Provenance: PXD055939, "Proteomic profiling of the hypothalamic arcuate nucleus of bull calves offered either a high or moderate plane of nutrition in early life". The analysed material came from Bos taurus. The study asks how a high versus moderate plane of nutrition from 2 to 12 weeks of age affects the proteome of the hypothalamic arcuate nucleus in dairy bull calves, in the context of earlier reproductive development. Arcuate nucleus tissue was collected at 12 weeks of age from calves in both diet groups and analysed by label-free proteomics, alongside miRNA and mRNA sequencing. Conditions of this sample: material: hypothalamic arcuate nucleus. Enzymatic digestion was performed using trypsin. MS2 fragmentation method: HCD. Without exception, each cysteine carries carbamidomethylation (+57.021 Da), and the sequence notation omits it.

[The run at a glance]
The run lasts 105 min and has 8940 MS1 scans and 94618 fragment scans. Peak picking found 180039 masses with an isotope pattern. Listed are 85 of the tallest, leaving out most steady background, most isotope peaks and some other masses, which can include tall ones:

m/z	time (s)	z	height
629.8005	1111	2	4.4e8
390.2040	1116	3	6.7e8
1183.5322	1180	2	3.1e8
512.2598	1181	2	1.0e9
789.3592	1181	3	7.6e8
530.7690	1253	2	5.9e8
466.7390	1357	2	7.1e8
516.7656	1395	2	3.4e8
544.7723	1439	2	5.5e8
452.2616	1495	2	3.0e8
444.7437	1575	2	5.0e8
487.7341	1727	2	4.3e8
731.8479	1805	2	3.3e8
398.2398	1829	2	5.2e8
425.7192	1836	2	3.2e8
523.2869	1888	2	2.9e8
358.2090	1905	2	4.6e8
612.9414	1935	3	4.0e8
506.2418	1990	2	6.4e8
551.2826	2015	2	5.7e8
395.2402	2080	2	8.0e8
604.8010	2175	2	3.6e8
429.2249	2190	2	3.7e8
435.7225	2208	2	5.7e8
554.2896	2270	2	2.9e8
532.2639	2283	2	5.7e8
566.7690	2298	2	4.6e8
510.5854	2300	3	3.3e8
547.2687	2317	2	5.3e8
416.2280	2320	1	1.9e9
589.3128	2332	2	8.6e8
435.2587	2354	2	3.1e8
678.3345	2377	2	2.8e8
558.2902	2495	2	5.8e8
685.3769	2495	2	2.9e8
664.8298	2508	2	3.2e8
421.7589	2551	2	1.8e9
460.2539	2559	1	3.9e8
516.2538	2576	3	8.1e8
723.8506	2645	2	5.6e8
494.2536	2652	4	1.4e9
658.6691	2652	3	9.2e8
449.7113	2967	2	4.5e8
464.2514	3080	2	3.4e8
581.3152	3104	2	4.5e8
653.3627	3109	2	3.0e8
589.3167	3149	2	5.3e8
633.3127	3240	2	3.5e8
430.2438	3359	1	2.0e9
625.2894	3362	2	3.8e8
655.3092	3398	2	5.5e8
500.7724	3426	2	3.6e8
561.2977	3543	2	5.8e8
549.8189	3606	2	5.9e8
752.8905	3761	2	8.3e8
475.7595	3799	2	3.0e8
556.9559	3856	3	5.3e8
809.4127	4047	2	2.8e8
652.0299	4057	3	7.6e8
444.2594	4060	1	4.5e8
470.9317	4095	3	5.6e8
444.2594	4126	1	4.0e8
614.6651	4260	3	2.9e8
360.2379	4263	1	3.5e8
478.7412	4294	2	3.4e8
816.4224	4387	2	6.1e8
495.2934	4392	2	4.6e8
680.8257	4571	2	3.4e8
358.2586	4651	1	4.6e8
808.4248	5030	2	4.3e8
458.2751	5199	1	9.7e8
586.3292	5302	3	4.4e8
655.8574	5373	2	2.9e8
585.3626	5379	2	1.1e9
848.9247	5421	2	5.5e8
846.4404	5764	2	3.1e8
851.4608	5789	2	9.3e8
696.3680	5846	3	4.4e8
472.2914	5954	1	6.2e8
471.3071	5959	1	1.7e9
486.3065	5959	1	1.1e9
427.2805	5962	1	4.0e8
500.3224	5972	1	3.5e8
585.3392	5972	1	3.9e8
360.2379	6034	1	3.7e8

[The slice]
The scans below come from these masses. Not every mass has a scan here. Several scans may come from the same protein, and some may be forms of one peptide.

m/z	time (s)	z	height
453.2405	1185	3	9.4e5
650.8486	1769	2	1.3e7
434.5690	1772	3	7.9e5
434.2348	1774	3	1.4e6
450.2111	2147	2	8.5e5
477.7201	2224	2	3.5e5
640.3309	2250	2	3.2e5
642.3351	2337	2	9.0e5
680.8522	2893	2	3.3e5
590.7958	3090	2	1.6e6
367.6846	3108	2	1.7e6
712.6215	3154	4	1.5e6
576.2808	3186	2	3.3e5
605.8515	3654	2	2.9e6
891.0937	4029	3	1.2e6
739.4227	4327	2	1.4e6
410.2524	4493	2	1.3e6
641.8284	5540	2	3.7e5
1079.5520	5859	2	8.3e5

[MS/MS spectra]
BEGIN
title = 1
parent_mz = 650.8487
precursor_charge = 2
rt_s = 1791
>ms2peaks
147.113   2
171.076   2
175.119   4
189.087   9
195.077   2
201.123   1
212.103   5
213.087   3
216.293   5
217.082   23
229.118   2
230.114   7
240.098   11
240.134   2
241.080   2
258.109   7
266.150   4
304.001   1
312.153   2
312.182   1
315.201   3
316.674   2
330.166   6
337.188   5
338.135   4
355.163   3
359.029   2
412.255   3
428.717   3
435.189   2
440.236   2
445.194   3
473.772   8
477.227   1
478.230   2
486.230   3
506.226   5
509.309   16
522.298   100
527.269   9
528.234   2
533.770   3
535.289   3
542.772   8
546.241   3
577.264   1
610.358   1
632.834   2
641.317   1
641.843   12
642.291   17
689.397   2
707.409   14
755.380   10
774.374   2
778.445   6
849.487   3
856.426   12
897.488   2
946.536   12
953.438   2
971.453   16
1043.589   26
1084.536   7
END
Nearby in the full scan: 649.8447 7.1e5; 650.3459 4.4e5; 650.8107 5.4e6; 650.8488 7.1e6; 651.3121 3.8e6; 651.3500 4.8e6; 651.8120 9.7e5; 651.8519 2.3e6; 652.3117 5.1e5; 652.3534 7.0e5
Top hit: QEPPAAPTPPPAK (confidence 0.99)
Source protein: Cell cycle exit and neuronal differentiation 1 (CEND1, Q08DC9)
Fragment assignments: 147.113 = y1 | 201.123 = y2-NH3 | 230.114 = a2 | 240.098 = b2-H2O | 240.134 = internal-PAA | 241.080 = b2-NH3 | 258.109 = b2 | 266.150 = internal-PPA | 315.201 = y3 | 337.188 = internal-PPAA | 338.135 = b3-NH3 | 355.163 = b3 | 412.255 = y4 | 435.189 = b4-NH3 | 473.772 = y10^2+ | 506.226 = b5-NH3 | 509.309 = y5 | 522.298 = y11^2+ | 535.289 = internal-PPAAPT | 577.264 = b6-NH3 | 610.358 = y6 | 641.843 = p-H2O^2+ | 689.397 = y7-H2O | 707.409 = y7 | 774.374 = b8-H2O | 778.445 = y8 | 849.487 = y9 | 946.536 = y10 | 1043.589 = y11

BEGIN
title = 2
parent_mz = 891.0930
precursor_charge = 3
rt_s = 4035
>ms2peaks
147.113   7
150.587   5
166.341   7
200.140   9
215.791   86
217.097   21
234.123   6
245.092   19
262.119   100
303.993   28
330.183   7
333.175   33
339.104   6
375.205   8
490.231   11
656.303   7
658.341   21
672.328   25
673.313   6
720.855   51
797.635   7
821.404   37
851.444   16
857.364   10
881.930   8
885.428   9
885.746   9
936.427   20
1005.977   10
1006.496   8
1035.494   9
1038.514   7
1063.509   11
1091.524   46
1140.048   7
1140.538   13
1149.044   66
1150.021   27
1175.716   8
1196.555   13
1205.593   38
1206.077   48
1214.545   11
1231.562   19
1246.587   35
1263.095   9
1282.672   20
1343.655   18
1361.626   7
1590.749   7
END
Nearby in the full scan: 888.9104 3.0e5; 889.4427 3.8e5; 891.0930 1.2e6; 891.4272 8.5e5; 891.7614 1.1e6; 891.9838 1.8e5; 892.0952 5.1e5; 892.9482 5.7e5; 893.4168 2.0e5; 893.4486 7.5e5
Top hit: FNIDGNTERPSPPPNVDYPLDGEK (confidence 0.99)
Source protein: Actin-related protein 10 (ACTR10, Q3ZBD2)
Fragment assignments: 147.113 = y1 | 234.123 = a2 | 245.092 = b2-NH3 | 262.119 = b2 | 333.175 = y3 | 375.205 = b3 | 490.231 = b4 | 656.303 = b12-NH3^2+ | 658.341 = y6 | 672.328 = y12^2+ | 720.855 = y13^2+ | 821.404 = y7 | 881.930 = y16-H2O^2+ | 885.428 = p-NH3^3+ | 936.427 = y8 | 1005.977 = y18^2+ | 1035.494 = y9 | 1091.524 = y20^2+ | 1140.048 = y21-H2O^2+ | 1140.538 = y21-NH3^2+ | 1149.044 = y21^2+ | 1196.555 = y22-H2O^2+ | 1205.593 = y22^2+ | 1214.545 = b11-NH3 | 1231.562 = b11 | 1246.587 = y11 | 1263.095 = b23^2+ | 1343.655 = y12

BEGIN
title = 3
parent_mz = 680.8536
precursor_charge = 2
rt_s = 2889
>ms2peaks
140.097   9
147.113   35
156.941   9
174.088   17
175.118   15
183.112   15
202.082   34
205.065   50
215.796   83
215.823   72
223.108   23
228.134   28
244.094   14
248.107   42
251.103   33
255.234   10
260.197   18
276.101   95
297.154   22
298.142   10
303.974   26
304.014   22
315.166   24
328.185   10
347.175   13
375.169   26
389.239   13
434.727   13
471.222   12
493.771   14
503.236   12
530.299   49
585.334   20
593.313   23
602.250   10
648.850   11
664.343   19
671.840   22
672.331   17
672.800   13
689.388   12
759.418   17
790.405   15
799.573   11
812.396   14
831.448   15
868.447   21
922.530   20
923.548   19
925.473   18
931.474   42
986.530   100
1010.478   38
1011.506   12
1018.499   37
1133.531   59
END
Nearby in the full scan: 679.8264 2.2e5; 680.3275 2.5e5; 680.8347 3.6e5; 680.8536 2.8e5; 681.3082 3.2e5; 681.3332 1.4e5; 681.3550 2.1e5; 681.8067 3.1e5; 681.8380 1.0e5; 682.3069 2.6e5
Top hit: M[Oxidation]GAVPVM[Oxidation]IPAQSK (confidence 0.98)
Source protein: Coxsackievirus and adenovirus receptor homolog (CXADR, Q8WMV3)
Fragment assignments: 147.113 = y1 | 205.065 = b2 | 248.107 = a3 | 276.101 = b3 | 297.154 = internal-PAQ | 347.175 = a4 | 375.169 = b4 | 493.771 = y9^2+ | 530.299 = y5 | 648.850 = p-CH4SO^2+ | 671.840 = p-H2O^2+ | 672.331 = p-NH3^2+ | 790.405 = y7 | 922.530 = y9-CH4SO | 986.530 = y9
Another precursor seems to contribute: AGVDSGDGAELELK (2+), giving 228.134 = b3 | 260.197 = y2 | 389.239 = y3 | 931.474 = y9 | 1018.499 = y10 | 1133.531 = y11

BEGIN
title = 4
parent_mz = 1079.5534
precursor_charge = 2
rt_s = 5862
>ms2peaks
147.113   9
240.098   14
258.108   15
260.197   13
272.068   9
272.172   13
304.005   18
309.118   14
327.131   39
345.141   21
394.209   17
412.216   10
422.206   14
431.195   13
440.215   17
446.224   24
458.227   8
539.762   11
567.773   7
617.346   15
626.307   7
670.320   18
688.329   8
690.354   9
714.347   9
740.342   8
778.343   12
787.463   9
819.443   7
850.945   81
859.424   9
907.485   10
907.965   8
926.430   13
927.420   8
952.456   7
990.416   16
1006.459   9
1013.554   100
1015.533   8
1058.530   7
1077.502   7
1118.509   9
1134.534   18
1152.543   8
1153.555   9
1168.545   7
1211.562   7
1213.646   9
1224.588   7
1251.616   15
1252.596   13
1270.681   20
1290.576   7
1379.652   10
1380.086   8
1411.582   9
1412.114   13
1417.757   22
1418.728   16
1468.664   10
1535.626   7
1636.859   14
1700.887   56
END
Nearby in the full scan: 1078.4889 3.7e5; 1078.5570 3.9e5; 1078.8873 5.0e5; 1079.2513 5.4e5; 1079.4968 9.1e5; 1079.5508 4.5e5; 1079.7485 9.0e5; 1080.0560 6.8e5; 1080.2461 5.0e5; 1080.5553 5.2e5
Top hit: EQSLPSVM[Oxidation]GSIPEGILEDIK (confidence 0.99)
Source protein: Actin-related protein 10 (ACTR10, Q3ZBD2)
Fragment assignments: 147.113 = y1 | 240.098 = b2-H2O | 258.108 = b2 | 260.197 = y2 | 327.131 = b3-H2O | 345.141 = b3 | 431.195 = internal-PSVM[Oxidation] | 440.215 = b4-H2O | 458.227 = b4 | 617.346 = y5 | 787.463 = y7 | 850.945 = y16^2+ | 907.485 = y17^2+ | 927.420 = b9-H2O | 1013.554 = y9 | 1213.646 = y11 | 1224.588 = b12-H2O | 1270.681 = y12 | 1700.887 = y16

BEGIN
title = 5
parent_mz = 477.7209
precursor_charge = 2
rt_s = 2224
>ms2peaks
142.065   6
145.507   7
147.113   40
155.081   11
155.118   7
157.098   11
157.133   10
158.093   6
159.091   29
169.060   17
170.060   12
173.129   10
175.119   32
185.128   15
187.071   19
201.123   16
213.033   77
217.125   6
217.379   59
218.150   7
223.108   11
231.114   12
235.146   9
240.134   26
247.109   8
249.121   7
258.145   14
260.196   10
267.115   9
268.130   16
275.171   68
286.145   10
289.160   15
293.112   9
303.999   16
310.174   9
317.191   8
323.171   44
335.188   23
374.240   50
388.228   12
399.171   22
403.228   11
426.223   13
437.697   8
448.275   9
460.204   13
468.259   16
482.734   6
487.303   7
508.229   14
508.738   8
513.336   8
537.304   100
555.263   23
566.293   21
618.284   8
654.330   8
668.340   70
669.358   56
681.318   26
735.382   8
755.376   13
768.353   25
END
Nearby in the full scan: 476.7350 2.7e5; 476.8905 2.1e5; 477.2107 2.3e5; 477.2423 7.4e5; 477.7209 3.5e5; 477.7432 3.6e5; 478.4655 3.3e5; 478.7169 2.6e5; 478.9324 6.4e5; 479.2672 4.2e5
Top hit: WSDYVER (confidence 0.90)
Source protein: Paired amphipathic helix protein Sin3a (SIN3A, F1MTR3)
Fragment assignments: 158.093 = y1-NH3 | 159.091 = imm. W | 175.119 = y1 | 403.228 = y3 | 566.293 = y4 | 681.318 = y5 | 768.353 = y6

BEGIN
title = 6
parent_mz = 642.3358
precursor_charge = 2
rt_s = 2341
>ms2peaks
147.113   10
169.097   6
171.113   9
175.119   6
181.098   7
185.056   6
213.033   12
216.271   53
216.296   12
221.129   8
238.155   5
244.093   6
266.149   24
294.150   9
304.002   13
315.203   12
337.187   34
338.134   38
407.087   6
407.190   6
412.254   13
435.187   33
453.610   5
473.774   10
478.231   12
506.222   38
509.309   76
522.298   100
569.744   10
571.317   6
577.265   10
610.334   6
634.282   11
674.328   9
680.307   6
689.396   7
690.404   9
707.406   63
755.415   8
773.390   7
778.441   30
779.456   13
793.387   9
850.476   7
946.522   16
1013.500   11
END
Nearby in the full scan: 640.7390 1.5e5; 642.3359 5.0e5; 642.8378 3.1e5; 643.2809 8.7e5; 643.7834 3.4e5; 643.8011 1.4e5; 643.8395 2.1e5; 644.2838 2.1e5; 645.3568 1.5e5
Against scan 1, this peptide measures about 17.03 Da lighter. The peaks in common include that scan's y3, y4, y5, y7, y8, y10, y10^2+ and y11^2+. Moved by the same mass: scan 1's b3 to 338.134.
Top hit: [Gln->pyro-Glu]-QEPPAAPTPPPAK (confidence 0.99)
Source protein: Cell cycle exit and neuronal differentiation 1 (CEND1, Q08DC9)
Fragment assignments: 147.113 = y1 | 169.097 = internal-PA | 266.149 = internal-PPA | 315.203 = y3 | 337.187 = internal-PPAA | 338.134 = b3 | 407.190 = a4 | 412.254 = y4 | 435.187 = b4 | 473.774 = y10^2+ | 478.231 = a5 | 506.222 = b5 | 509.309 = y5 | 522.298 = y11^2+ | 577.265 = b6 | 674.328 = b7 | 689.396 = y7-H2O | 707.406 = y7 | 778.441 = y8 | 946.522 = y10

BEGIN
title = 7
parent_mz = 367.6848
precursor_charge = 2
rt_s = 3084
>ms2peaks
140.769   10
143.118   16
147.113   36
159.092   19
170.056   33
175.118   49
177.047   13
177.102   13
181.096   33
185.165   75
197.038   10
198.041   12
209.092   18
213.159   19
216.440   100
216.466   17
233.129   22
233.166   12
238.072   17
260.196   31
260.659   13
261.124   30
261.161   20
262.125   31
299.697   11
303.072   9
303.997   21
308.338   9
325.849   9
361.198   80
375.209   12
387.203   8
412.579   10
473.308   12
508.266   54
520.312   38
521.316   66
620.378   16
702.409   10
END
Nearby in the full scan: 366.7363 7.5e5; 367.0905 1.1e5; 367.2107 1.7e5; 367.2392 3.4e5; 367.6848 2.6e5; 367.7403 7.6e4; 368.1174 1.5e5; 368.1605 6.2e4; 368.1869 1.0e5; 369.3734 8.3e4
Top hit: unidentified

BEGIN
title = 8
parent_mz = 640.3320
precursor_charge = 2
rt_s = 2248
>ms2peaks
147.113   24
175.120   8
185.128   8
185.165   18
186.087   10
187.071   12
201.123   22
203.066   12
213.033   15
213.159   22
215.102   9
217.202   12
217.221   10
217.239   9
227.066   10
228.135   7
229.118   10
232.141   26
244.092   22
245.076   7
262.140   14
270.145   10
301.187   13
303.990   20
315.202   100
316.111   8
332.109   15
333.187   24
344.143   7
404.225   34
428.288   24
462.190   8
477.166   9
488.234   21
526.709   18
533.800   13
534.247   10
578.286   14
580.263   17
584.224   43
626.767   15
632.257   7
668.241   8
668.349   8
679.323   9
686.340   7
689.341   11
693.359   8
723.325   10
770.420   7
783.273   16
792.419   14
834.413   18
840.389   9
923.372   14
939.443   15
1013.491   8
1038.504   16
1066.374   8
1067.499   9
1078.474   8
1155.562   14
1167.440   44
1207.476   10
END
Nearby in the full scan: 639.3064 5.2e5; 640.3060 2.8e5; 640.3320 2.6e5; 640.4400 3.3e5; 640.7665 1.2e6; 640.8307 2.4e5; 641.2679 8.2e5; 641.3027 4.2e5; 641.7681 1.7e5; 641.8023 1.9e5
Top hit: VLLDHDVPEDK (confidence 0.90)
Source protein: Uridine-cytidine kinase (UCKL1, A0AAA9RXF8)
Fragment assignments: 147.113 = y1 | 185.165 = a2 | 213.159 = b2 | 262.140 = y2 | 488.234 = y4 | 534.247 = y9^2+ | 693.359 = b6 | 792.419 = b7 | 1067.499 = y9

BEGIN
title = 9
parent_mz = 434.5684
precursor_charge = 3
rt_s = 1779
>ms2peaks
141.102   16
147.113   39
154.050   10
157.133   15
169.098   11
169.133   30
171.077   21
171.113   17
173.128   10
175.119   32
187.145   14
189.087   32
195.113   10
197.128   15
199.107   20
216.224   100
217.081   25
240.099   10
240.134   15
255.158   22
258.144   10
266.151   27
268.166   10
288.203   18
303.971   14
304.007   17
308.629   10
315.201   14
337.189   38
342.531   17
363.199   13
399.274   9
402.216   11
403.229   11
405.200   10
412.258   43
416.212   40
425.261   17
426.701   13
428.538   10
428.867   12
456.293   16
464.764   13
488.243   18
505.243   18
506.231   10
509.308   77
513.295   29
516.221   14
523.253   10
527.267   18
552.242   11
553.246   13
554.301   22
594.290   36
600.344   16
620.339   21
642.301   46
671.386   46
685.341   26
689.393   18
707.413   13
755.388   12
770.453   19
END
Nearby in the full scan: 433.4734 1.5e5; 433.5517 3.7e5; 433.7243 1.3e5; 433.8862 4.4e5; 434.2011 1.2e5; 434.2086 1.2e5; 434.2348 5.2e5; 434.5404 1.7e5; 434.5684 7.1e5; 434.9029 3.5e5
Top hit: QEPPAAPTPPPAK isolated at M+1 (confidence 0.99)
Source protein: Cell cycle exit and neuronal differentiation 1 (CEND1, Q08DC9)
Fragment assignments: 147.113 = y1 | 240.099 = b2-H2O | 240.134 = internal-PAA | 255.158 = y5^2+ | 266.151 = internal-PPA | 315.201 = y3 | 337.189 = internal-PPAA | 412.258 = y4 | 464.764 = y10-H2O^2+ | 505.243 = b5-H2O | 506.231 = b5-NH3 | 509.308 = y5 | 513.295 = y11-H2O^2+ | 523.253 = b5 | 594.290 = b6 | 689.393 = y7-H2O | 707.413 = y7

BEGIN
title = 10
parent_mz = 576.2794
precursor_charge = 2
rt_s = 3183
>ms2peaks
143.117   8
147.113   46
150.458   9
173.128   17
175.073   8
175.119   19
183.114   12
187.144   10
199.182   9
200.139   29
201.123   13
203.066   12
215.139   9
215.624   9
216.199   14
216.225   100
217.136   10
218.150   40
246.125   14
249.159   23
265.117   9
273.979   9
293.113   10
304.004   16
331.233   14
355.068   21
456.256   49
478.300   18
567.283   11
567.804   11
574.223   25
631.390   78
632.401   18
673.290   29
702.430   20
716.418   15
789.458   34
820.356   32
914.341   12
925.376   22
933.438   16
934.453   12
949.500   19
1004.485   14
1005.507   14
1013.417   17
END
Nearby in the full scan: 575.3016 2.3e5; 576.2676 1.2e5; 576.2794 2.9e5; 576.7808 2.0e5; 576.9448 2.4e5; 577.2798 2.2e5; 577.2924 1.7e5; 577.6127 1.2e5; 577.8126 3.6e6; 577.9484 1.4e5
Top hit: SDCSAPVFIR (confidence 0.99)
Source protein: Malonate--CoA ligase ACSF3, mitochondrial (ACSF3, Q58DN7)
Fragment assignments: 175.073 = a2 | 175.119 = y1 | 203.066 = b2 | 567.283 = p-H2O^2+ | 631.390 = y5 | 702.430 = y6 | 789.458 = y7 | 949.500 = y8

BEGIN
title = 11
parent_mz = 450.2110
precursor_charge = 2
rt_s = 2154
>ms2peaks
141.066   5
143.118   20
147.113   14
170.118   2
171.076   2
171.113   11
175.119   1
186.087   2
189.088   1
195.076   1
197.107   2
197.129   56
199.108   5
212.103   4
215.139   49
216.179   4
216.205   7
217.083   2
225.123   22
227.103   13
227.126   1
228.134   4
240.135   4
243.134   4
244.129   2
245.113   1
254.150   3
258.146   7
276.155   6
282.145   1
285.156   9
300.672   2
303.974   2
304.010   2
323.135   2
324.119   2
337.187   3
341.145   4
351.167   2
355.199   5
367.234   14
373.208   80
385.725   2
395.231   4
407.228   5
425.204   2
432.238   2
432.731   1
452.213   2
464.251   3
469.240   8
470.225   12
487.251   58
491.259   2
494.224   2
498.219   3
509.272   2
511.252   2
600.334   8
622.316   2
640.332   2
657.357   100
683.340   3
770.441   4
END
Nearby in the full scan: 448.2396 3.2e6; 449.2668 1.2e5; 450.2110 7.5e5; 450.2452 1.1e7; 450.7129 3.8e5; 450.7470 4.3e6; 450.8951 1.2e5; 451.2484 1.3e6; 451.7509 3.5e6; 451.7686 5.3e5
Top hit: TDFEPYK (confidence 0.75)
Source protein: Synaptic vesicle glycoprotein 2C (SV2C, E1BLJ9), if the peptide is right
Fragment assignments: 147.113 = y1 | 189.088 = a2 | 217.083 = b2 | 407.228 = y3 | 683.340 = y5
Another precursor seems to contribute: ELGLNPEK (2+), giving 243.134 = b2 | 276.155 = y2 | 373.208 = y3 | 487.251 = y4 | 600.334 = y5 | 657.357 = y6 | 770.441 = y7

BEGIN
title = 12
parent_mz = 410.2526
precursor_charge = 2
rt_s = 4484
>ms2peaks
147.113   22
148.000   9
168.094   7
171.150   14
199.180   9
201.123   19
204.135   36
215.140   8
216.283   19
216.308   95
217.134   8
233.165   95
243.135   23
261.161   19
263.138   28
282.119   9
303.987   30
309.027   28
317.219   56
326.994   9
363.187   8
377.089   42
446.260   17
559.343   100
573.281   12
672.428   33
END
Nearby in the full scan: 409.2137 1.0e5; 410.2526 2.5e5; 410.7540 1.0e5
Top hit: FLLEIGK (confidence 0.99)
Source protein: Synaptic vesicle glycoprotein 2C (SV2C, E1BLJ9)
Fragment assignments: 147.113 = y1 | 204.135 = y2 | 215.140 = internal-LE-CO | 233.165 = a2 | 243.135 = internal-LE | 261.161 = b2 | 317.219 = y3 | 446.260 = y4 | 559.343 = y5 | 672.428 = y6

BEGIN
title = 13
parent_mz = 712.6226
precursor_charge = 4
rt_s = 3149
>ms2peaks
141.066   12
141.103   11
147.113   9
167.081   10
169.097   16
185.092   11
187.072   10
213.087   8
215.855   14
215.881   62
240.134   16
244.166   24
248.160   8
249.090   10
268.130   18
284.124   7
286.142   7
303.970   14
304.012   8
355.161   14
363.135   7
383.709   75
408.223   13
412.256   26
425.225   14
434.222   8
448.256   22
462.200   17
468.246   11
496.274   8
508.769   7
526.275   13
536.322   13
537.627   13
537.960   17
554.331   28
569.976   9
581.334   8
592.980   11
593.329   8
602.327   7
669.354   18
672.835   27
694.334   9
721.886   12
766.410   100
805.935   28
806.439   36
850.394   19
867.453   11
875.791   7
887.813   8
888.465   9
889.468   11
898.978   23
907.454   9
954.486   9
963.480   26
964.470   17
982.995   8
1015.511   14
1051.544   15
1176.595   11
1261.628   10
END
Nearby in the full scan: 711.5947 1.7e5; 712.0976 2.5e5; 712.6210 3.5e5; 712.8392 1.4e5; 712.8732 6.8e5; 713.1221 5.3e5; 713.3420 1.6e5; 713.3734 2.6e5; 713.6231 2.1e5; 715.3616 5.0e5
Top hit: ADPALLNN[Deamidated]HSNLKPAPAAPSTPDAAPAPK (confidence 0.35) or ADPALLNNHSN[Deamidated]LKPAPAAPSTPDAAPAPK (confidence 0.30) or ADPALLN[Deamidated]NHSNLKPAPAAPSTPDAAPAPK (confidence 0.30)
The fragments leave the site open.
Source protein: Cell cycle exit and neuronal differentiation 1 (CEND1, Q08DC9)
Fragment assignments (first sequence): 141.103 = internal-PA-CO | 147.113 = y1 | 167.081 = internal-PS-H2O | 169.097 = internal-PA | 185.092 = internal-PS | 187.072 = b2 | 213.087 = internal-DP | 240.134 = internal-APA | 244.166 = y2 | 268.130 = internal-PST-H2O | 284.124 = b3 | 286.142 = internal-PST | 355.161 = b4 | 383.709 = y8^2+ | 408.223 = internal-PAPAA | 412.256 = y4 | 425.225 = y9-H2O^2+ | 468.246 = b5 | 526.275 = y11^2+ | 554.331 = y6 | 581.334 = b6 | 669.354 = y7 | 766.410 = y8 | 867.453 = y9 | 887.813 = y27^3+ | 954.486 = y10 | 1051.544 = y11 | 1176.595 = y13-NH3 | 1261.628 = b12

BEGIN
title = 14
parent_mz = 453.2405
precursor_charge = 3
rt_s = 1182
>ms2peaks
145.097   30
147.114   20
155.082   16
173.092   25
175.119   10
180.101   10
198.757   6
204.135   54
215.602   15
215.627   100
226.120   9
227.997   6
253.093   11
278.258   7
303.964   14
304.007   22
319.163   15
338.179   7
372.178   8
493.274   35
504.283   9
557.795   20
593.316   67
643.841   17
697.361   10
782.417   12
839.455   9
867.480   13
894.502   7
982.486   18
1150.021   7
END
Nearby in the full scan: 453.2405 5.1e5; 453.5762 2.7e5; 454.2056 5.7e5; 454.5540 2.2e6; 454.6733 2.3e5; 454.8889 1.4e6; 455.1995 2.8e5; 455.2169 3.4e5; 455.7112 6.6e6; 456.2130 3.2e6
Top hit: ATAETRAPAAVDGK (confidence 0.99)
Source protein: Cell cycle exit and neuronal differentiation 1 (CEND1, Q08DC9)
Fragment assignments: 145.097 = a2 | 147.114 = y1 | 155.082 = b2-H2O | 173.092 = b2 | 204.135 = y2 | 226.120 = b3-H2O | 319.163 = y3 | 493.274 = y10^2+ | 557.795 = y11^2+ | 593.316 = y12^2+ | 643.841 = y13^2+ | 867.480 = y9-NH3

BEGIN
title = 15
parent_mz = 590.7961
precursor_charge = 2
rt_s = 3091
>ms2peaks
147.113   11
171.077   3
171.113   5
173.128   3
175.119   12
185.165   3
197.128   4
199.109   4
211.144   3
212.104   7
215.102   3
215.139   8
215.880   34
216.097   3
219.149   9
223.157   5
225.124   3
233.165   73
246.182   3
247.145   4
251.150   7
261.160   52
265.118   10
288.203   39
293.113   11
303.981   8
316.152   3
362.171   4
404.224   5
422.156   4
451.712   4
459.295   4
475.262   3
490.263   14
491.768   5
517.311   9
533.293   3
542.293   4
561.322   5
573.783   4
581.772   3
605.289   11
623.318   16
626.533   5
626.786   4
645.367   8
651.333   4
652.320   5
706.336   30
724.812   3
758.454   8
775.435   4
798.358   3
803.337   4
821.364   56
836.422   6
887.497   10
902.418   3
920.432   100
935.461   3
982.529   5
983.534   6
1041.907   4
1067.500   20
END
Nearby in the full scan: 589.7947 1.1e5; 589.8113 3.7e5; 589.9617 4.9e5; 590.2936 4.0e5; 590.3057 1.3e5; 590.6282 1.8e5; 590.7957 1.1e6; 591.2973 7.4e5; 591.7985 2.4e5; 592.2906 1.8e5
Top hit: IFVDTDSDIR (confidence 0.99)
Source protein: Uridine-cytidine kinase (UCKL1, A0AAA9RXF8)
Fragment assignments: 175.119 = y1 | 215.102 = internal-VD | 219.149 = internal-FV-CO | 233.165 = a2 | 247.145 = internal-FV | 261.160 = b2 | 288.203 = y2 | 316.152 = internal-VDT | 362.171 = internal-FVD | 451.712 = y8-H2O^2+ | 490.263 = y4 | 605.289 = y5 | 706.336 = y6 | 821.364 = y7 | 902.418 = y8-H2O | 920.432 = y8 | 1067.500 = y9
Another precursor seems to contribute: YEELQITAGR (2+), giving 293.113 = b2 | 404.224 = y4 | 422.156 = b3 | 517.311 = y5 | 645.367 = y6 | 758.454 = y7 | 887.497 = y8

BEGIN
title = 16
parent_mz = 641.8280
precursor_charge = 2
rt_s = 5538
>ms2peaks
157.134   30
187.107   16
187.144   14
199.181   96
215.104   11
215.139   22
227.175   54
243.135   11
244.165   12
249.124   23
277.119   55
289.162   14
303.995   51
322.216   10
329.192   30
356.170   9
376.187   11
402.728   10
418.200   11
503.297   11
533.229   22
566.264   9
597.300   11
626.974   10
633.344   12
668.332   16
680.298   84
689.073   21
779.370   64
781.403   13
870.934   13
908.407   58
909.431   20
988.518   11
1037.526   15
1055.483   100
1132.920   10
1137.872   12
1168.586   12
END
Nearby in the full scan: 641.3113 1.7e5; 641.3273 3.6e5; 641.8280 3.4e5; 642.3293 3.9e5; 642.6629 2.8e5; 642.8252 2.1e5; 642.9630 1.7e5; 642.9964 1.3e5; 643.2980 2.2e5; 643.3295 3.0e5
Top hit: LLFEVFDENR isolated at M+1 (confidence 0.90)
Source protein: E3 ubiquitin-protein ligase NEDD4-like (NEDD4L, A0A3Q1MJ08)
Fragment assignments: 199.181 = a2 | 227.175 = b2 | 249.124 = internal-FE-CO | 277.119 = internal-FE | 289.162 = y2 | 376.187 = internal-FEV | 418.200 = y3 | 533.229 = y4 | 680.298 = y5 | 779.370 = y6 | 908.407 = y7 | 1055.483 = y8

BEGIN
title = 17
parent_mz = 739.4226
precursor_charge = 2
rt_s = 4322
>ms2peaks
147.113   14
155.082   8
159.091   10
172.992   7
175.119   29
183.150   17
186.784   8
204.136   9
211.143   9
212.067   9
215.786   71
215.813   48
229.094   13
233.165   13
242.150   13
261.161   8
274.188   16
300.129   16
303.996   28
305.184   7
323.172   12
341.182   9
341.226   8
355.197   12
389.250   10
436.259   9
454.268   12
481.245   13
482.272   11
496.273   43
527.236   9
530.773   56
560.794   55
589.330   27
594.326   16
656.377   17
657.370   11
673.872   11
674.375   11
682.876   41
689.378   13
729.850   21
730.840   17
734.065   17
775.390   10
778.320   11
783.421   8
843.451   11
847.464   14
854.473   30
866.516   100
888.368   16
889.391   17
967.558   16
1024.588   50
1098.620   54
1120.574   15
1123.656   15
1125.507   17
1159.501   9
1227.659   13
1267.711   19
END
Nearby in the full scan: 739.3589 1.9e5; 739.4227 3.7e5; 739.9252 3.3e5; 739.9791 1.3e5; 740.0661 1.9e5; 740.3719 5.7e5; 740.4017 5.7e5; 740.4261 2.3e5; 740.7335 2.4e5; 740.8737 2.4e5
Top hit: LPGSVGTPLPGVEVR (confidence 0.99)
Source protein: Malonate--CoA ligase ACSF3, mitochondrial (ACSF3, Q58DN7)
Fragment assignments: 175.119 = y1 | 183.150 = a2 | 211.143 = b2 | 274.188 = y2 | 341.182 = internal-PGSV | 355.197 = b4 | 436.259 = b5-H2O | 454.268 = b5 | 594.326 = b7-H2O | 656.377 = y6 | 673.872 = y14-H2O^2+ | 674.375 = y14-NH3^2+ | 682.876 = y14^2+ | 866.516 = y8 | 967.558 = y9 | 1024.588 = y10 | 1123.656 = y11 | 1267.711 = y13
Another precursor seems to contribute: RLEAELAAHEPAIQGVLDTGK (3+), giving 147.113 = y1 | 204.136 = y2 | 305.184 = y3 | 854.473 = b8 | 1098.620 = y11 | 1120.574 = b10 | 1227.659 = y12

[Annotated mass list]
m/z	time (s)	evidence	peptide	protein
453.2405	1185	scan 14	ATAETRAPAAVDGK	CEND1
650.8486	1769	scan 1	QEPPAAPTPPPAK	CEND1
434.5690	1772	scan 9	QEPPAAPTPPPAK isolated at M+1	CEND1
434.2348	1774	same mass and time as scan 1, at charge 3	QEPPAAPTPPPAK	CEND1
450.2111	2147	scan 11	TDFEPYK (uncertain)	SV2C, if the peptide is right
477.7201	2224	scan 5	WSDYVER	SIN3A
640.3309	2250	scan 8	VLLDHDVPEDK	UCKL1
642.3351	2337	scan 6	[Gln->pyro-Glu]-QEPPAAPTPPPAK	CEND1
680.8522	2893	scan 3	M[Oxidation]GAVPVM[Oxidation]IPAQSK	CXADR
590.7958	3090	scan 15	IFVDTDSDIR	UCKL1
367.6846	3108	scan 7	unassigned	-
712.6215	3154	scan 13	ADPALLNN[Deamidated]HSNLKPAPAAPSTPDAAPAPK (site uncertain)	CEND1
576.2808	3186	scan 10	SDCSAPVFIR	ACSF3
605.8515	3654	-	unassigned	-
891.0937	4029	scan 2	FNIDGNTERPSPPPNVDYPLDGEK	ACTR10
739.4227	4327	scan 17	LPGSVGTPLPGVEVR	ACSF3
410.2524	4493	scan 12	FLLEIGK	SV2C
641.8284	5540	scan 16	LLFEVFDENR isolated at M+1	NEDD4L
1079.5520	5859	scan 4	EQSLPSVM[Oxidation]GSIPEGILEDIK	ACTR10

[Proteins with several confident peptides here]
- Scans 1, 6, 9, 13 and 14: 3 peptides of Cell cycle exit and neuronal differentiation 1 (CEND1, Q08DC9). These scans cover residues 17-30, 46-58 and 64-92 of its 146 residues.
- Scans 2 and 4: 2 peptides of Actin-related protein 10 (ACTR10, Q3ZBD2). These scans cover residues 192-211 and 231-254 of its 417 residues.
- Scans 8 and 15: 2 peptides of Uridine-cytidine kinase (UCKL1, A0AAA9RXF8). These scans cover residues 224-233 and 504-514 of its 584 residues.
- Scans 10 and 17: 2 peptides of Malonate--CoA ligase ACSF3, mitochondrial (ACSF3, Q58DN7). These scans cover residues 41-50 and 374-388 of its 586 residues.